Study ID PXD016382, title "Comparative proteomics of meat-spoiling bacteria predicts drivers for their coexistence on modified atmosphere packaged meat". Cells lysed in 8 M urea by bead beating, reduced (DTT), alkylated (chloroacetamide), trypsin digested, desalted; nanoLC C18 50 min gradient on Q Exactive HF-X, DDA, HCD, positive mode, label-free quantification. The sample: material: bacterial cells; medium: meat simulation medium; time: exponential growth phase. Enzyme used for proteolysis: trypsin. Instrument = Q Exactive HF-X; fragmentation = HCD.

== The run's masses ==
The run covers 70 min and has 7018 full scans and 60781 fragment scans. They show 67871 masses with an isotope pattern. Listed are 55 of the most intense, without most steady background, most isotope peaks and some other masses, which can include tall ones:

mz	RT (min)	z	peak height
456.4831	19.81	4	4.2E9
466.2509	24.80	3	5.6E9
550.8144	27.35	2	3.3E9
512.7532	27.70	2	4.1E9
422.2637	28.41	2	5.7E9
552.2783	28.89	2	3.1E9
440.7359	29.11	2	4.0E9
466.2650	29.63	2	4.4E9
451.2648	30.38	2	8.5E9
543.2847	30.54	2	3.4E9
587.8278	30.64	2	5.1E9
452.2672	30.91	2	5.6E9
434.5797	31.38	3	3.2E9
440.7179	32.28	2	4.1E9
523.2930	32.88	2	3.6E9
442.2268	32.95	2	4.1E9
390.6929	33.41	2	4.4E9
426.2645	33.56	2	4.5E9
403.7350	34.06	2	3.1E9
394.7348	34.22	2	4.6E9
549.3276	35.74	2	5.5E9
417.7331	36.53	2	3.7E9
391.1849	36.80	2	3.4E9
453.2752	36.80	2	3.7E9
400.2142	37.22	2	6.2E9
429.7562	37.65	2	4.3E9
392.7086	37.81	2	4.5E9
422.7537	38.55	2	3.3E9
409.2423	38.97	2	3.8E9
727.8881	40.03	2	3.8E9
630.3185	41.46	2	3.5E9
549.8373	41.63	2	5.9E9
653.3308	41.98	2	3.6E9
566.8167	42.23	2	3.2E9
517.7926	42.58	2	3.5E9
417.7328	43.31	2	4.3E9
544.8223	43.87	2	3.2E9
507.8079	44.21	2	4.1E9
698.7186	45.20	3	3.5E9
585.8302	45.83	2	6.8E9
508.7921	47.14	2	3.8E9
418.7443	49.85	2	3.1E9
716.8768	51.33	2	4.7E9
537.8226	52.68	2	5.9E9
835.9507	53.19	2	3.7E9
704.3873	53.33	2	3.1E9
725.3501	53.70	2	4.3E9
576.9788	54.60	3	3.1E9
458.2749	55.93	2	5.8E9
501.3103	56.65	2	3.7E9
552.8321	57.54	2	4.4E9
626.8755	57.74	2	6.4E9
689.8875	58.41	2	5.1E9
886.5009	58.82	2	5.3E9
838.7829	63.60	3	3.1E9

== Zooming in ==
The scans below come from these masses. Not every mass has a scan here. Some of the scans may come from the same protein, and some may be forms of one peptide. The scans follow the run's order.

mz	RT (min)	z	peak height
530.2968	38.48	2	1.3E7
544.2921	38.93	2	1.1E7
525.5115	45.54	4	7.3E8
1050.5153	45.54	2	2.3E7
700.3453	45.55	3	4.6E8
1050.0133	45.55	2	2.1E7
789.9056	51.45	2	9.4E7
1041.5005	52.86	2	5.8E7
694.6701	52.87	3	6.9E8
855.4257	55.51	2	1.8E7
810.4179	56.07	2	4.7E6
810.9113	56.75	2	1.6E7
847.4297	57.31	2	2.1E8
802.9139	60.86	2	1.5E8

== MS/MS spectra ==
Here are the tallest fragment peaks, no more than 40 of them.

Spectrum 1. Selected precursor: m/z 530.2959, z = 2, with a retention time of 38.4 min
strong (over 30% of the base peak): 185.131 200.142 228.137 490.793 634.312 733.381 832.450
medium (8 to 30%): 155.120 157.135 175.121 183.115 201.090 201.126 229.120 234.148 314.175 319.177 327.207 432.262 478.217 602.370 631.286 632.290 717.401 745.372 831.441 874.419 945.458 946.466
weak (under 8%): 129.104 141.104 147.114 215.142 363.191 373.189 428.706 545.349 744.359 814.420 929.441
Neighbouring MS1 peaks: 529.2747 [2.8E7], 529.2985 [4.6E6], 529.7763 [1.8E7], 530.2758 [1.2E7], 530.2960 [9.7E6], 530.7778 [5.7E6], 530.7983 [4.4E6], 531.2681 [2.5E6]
Peaks accounted for:
y1 147.114
y2 234.148
y3 363.191
y4 478.217
y6 634.312
y7 733.381
y8 832.450
b2 228.137
b3 327.207
y1-H2O 129.104
a2 200.142
Best candidate: NIVVGVDESK, 99%
Source protein: Universal stress protein (KII88_02710, A0AB35FY81)
Probably mixed in: IDNDGILGSR (2+), giving y1 175.121, b2 229.120, y3 319.177, y4 432.262, y5 545.349, y6 602.370, y7 717.401, y8 831.441, y9 946.466

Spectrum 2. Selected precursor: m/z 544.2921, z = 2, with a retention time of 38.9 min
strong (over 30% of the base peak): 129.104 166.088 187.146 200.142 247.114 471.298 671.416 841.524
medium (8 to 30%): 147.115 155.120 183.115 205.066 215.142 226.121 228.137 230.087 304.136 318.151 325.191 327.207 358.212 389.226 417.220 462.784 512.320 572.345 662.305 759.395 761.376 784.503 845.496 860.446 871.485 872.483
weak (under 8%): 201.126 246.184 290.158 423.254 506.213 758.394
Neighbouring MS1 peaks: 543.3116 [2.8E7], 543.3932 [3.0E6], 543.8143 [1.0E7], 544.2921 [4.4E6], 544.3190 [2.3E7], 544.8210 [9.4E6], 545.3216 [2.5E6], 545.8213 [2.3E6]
Peaks accounted for:
y1 147.115
y4 506.213
y6 662.305
y7 761.376
y8 860.446
b2 228.137
b3 327.207
y1-H2O 129.104
a2 200.142
Best candidate: NIVVGVDES(fo)K, 40%
Source protein: Universal stress protein (KII88_02710, A0AB35FY81), if the peptide is right

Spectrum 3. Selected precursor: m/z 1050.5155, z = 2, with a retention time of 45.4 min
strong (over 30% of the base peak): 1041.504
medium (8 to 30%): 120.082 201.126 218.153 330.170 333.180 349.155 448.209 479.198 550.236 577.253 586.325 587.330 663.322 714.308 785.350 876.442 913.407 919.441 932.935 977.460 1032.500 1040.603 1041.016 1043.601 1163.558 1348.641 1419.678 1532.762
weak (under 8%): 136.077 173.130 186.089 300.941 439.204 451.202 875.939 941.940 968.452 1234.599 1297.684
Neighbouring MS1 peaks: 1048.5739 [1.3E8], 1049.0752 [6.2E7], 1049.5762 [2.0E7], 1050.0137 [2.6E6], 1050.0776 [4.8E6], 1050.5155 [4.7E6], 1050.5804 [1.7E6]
Peaks accounted for:
y2 218.153
y3 333.180
y4 448.209
y5 577.253
y6 714.308
y7 785.350
y8 913.407
y10 1163.558
y11 1234.599
y12 1348.641
y13 1419.678
y14 1532.762
y16^2 875.939
b2 186.089
b3 349.155
y2-NH3 201.126
b4-NH3 479.198
b5-NH3 550.236
b6-NH3 663.322
b9-NH3 919.441
b17-NH3^2 932.935
b18-NH3^2 968.452
prec-H2O^2 1041.016
prec-NH3^2 1041.504
internal GYFA 439.204
immonium F 120.082
immonium Y 136.077
y16^2 isotope 876.442
Best candidate: QGYFALANAIHQAHEDDAK with an M+1 precursor, 98%
Source protein: Universal stress protein (KII88_02710, A0AB35FY81)

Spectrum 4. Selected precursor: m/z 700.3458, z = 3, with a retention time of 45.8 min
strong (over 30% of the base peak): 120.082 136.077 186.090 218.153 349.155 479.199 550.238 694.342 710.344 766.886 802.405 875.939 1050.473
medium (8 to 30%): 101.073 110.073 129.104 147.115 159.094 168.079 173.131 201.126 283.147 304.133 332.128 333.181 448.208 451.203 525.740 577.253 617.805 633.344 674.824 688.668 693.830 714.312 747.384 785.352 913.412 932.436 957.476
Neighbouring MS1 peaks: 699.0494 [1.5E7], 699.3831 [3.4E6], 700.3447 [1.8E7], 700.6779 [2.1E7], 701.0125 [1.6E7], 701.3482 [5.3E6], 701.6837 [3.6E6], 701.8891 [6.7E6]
Peaks accounted for:
y1 147.115
y2 218.153
y3 333.181
y4 448.208
y5 577.253
y6 714.312
y7 785.352
y8 913.412
y9 1050.473
y9^2 525.740
y11^2 617.805
y12^2 674.824
y13^2 710.344
y14^2 766.886
y15^2 802.405
y16^2 875.939
y17^2 957.476
b2 186.090
b3 349.155
y1-H2O 129.104
y2-NH3 201.126
b2-H2O 168.079
b3-NH3 332.128
b4-NH3 479.199
b5-NH3 550.238
b17-H2O^2 932.436
a1 101.073
prec-H2O^3 694.342
immonium H 110.073
immonium F 120.082
immonium Y 136.077
Best candidate: QGYFALANAIHQAHEDDAK, 99%
Source protein: Universal stress protein (KII88_02710, A0AB35FY81)

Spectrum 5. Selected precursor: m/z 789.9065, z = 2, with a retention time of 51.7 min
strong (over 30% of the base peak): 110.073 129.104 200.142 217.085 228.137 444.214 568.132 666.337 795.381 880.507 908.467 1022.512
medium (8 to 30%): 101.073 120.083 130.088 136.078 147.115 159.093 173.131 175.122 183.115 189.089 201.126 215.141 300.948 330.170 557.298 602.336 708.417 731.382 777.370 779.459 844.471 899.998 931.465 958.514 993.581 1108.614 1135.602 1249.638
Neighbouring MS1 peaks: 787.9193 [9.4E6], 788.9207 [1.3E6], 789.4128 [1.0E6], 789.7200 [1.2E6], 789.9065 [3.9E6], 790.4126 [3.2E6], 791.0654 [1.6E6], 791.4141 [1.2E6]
Peaks accounted for:
y1 147.115
y5 666.337
y6 795.381
y7 908.467
y8 1022.512
y9 1135.602
y10 1249.638
b2 217.085
b3 330.170
b4 444.214
b5 557.298
y1-H2O 129.104
y1-NH3 130.088
y5-CH4SO 602.336
y6-CH4SO 731.382
y6-H2O 777.370
y7-CH4SO 844.471
y8-CH4SO 958.514
a2 189.089
internal LN-CO 200.142
internal LN 228.137
immonium Q 101.073
immonium F 120.083
Best candidate: SELNLNIEPM(ox)QFK, 99%
Source protein: Universal stress protein (KII88_02710, A0AB35FY81)

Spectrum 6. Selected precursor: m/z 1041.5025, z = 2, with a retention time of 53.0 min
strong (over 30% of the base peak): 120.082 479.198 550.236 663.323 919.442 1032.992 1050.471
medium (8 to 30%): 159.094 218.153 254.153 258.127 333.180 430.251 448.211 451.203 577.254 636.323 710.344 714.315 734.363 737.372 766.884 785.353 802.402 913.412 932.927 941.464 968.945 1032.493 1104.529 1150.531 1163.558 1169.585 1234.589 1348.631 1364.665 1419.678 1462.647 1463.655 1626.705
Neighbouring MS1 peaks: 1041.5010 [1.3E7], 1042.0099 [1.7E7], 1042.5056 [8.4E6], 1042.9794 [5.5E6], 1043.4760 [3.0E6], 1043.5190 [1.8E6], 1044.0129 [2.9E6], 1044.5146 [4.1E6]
Compared with scan 4, this peptide measures about 17.03 Da lighter. Shared peaks include scan 4's y5, y6, y7, y8, y9, y13^2, y14^2 and y15^2.
Peaks accounted for:
y2 218.153
y3 333.180
y4 448.211
y5 577.254
y6 714.315
y7 785.353
y8 913.412
y9 1050.471
y10 1163.558
y11 1234.589
y12 1348.631
y13 1419.678
y13^2 710.344
y14^2 766.884
y15^2 802.402
b4 479.198
b5 550.236
b6 663.323
b7 734.363
b9 919.442
b11 1169.585
b17^2 932.927
a4 451.203
prec-H2O^2 1032.493
prec-NH3^2 1032.992
immonium F 120.082
Best candidate: (pyro)-QGYFALANAIHQAHEDDAK, 99%
Source protein: Universal stress protein (KII88_02710, A0AB35FY81)
Probably mixed in: ISAWYDNEYGFTSNM(ox)IR (2+), giving y5 636.323, y6 737.372, y8 941.464, y9 1104.529, y12 1462.647

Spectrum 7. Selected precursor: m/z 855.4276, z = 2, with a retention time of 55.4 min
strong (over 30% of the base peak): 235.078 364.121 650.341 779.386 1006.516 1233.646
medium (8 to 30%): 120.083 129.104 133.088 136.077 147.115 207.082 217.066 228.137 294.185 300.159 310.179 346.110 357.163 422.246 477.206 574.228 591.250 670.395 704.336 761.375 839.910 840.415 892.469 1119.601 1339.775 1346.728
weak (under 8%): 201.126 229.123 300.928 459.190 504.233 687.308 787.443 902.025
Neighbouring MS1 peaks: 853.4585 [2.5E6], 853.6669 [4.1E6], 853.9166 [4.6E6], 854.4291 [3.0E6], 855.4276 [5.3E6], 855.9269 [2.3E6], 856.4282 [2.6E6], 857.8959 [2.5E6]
Peaks accounted for:
y1 147.115
y2 294.185
y3 422.246
y5 650.341
y6 779.386
y7 892.469
y8 1006.516
y9 1119.601
y10 1233.646
y11 1346.728
b2 235.078
b3 364.121
b4 477.206
b5 591.250
b6 704.336
y1-H2O 129.104
y6-H2O 761.375
b2-H2O 217.066
b3-H2O 346.110
b5-NH3 574.228
b6-NH3 687.308
a2 207.082
internal LN 228.137
internal PMQ 357.163
internal PMQF 504.233
immonium F 120.083
Best candidate: M(ox)SELNLNIEPMQFK, 99%
Source protein: Universal stress protein (KII88_02710, A0AB35FY81)

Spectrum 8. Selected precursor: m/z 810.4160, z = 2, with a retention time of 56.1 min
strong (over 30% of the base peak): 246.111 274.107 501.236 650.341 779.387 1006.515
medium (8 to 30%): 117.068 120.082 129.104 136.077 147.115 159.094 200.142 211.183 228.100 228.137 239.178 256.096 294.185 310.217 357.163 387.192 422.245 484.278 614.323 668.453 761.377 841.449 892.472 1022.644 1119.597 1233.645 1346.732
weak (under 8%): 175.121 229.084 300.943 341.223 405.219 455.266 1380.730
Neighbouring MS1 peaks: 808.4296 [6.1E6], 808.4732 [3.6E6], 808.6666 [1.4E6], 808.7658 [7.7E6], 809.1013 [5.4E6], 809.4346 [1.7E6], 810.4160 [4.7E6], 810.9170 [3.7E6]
Against scan 7, the neutral mass is about 90.02 Da lighter. The peaks in common include scan 7's y3, y5, y6, y7, y8, y9, y10 and y11. Moved by the same mass: that scan's b3 to 274.107 (b2 here), b4 to 387.192 (b3 here), b5 to 501.236 (b4 here), b6 to 614.323 (b5 here).
Peaks accounted for:
y1 147.115
y2 294.185
y3 422.245
y5 650.341
y6 779.387
y7 892.472
y8 1006.515
y9 1119.597
y10 1233.645
y11 1346.732
b2 274.107
b3 387.192
b4 501.236
b5 614.323
b7 841.449
y1-H2O 129.104
y3-NH3 405.219
y6-H2O 761.377
b2-H2O 256.096
a1 117.068
a2 246.111
internal LN-CO 200.142
internal LN 228.137
internal LNL 341.223
internal PMQ 357.163
internal LNLN 455.266
immonium F 120.082
Best candidate: (cam)-SELNLNIEPMQFK, 70%
Source protein: Universal stress protein (KII88_02710, A0AB35FY81), if the peptide is right

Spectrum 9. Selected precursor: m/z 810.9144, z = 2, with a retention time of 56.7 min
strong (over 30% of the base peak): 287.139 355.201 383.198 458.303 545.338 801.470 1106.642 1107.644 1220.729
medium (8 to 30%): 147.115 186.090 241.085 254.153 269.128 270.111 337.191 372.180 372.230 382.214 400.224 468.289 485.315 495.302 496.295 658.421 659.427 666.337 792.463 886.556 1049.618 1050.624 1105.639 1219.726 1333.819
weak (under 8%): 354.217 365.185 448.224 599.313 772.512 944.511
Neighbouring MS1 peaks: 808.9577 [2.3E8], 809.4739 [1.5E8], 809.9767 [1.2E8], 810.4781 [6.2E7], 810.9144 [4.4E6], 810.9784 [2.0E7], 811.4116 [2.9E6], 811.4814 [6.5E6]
Against scan 5, the neutral mass is about 42.02 Da heavier. The peaks in common include that scan's y1 and y5. Moved by the same mass: that scan's b3 to 372.180, b5 to 599.313.
Peaks accounted for:
y1 147.115
y5 666.337
b3 372.180
b5 599.313
b2-H2O 241.085
Best candidate: (ac)-SELNLNIEPM(ox)QFK, 90%
Source protein: Universal stress protein (KII88_02710, A0AB35FY81)

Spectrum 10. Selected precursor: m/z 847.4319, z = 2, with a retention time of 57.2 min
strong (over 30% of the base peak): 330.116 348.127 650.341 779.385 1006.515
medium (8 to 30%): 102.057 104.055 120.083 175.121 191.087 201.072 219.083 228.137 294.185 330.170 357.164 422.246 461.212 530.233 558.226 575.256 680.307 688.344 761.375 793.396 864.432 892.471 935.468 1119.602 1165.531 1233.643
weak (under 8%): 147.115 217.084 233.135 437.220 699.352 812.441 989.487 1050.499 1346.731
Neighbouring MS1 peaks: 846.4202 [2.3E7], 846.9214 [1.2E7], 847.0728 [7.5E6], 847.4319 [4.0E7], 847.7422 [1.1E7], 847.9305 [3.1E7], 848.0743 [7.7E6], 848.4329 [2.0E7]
Relative to scan 7, this peptide measures about 15.99 Da lighter. The peaks in common include scan 7's y3, y5, y6, y7, y8, y9, y10 and y11. Moved by the same mass: scan 7's b2 to 219.083, b3 to 348.127, b4 to 461.212, b5 to 575.256, b6 to 688.344.
Peaks accounted for:
y1 147.115
y2 294.185
y3 422.246
y5 650.341
y6 779.385
y7 892.471
y8 1006.515
y9 1119.602
y10 1233.643
y11 1346.731
b2 219.083
b3 348.127
b4 461.212
b5 575.256
b6 688.344
y6-H2O 761.375
y8-NH3 989.487
b2-H2O 201.072
b3-H2O 330.116
b5-NH3 558.226
a2 191.087
internal SE 217.084
internal LN 228.137
internal SEL 330.170
internal PMQ 357.164
immonium E 102.057
immonium M 104.055
immonium F 120.083
Best candidate: MSELNLNIEPMQFK, 99%
Source protein: Universal stress protein (KII88_02710, A0AB35FY81)
Probably mixed in: EGVYHIINFTAEDDAAINEFDR (3+), giving y1 175.121, y3 437.220, y5 680.307, b6 699.352, y6 793.396, b7 812.441, y7 864.432, y8 935.468, y9 1050.499, y10 1165.531

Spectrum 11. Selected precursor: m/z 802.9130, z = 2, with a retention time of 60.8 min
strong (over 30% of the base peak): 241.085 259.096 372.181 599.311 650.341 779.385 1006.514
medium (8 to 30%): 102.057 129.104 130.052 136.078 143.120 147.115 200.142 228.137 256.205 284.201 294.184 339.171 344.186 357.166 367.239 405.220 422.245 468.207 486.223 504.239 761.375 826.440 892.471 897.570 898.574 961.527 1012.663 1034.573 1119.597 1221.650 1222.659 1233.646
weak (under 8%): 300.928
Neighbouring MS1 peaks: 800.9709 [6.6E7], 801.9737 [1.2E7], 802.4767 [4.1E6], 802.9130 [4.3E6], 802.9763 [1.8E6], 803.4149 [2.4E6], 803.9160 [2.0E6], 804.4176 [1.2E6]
Compared with scan 9, the neutral mass is about 16.00 Da lighter. The peaks in common include scan 9's b3, b5 and y1. Moved by the same mass: scan 9's y5 to 650.341.
Peaks accounted for:
y1 147.115
y2 294.184
y3 422.245
y5 650.341
y6 779.385
y7 892.471
y8 1006.514
y9 1119.597
y10 1233.646
b1 130.052
b2 259.096
b3 372.181
b4 486.223
b5 599.311
b7 826.440
y1-H2O 129.104
y3-NH3 405.220
y6-H2O 761.375
b2-H2O 241.085
a1 102.057
a3 344.186
internal LN-CO 200.142
internal LN 228.137
internal PMQ 357.166
Best candidate: (ac)-SELNLNIEPMQFK, 99%
Source protein: Universal stress protein (KII88_02710, A0AB35FY81)

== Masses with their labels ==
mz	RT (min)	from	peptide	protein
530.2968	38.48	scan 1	NIVVGVDESK	Universal stress protein (A0AB35FY81)
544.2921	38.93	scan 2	NIVVGVDES(fo)K (only a guess)	Universal stress protein (A0AB35FY81), if the peptide is right
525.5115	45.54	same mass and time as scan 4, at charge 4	QGYFALANAIHQAHEDDAK	Universal stress protein (A0AB35FY81)
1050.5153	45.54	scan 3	QGYFALANAIHQAHEDDAK with an M+1 precursor	Universal stress protein (A0AB35FY81)
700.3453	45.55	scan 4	QGYFALANAIHQAHEDDAK	Universal stress protein (A0AB35FY81)
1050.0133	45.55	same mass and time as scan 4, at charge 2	QGYFALANAIHQAHEDDAK	Universal stress protein (A0AB35FY81)
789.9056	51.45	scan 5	SELNLNIEPM(ox)QFK	Universal stress protein (A0AB35FY81)
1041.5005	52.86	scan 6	(pyro)-QGYFALANAIHQAHEDDAK	Universal stress protein (A0AB35FY81)
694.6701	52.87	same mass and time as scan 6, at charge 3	(pyro)-QGYFALANAIHQAHEDDAK	Universal stress protein (A0AB35FY81)
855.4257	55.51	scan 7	M(ox)SELNLNIEPMQFK	Universal stress protein (A0AB35FY81)
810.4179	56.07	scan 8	(cam)-SELNLNIEPMQFK (uncertain)	Universal stress protein (A0AB35FY81), if the peptide is right
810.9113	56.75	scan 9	(ac)-SELNLNIEPM(ox)QFK	Universal stress protein (A0AB35FY81)
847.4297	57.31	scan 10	MSELNLNIEPMQFK	Universal stress protein (A0AB35FY81)
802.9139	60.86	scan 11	(ac)-SELNLNIEPMQFK	Universal stress protein (A0AB35FY81)

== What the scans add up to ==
- Scans 1, 3, 4, 5, 6, 7, 9, 10 and 11: 4 peptides of Universal stress protein (KII88_02710, A0AB35FY81). These scans cover residues 1-43 of its 155 residues. Scans 2 and 8 may belong here too.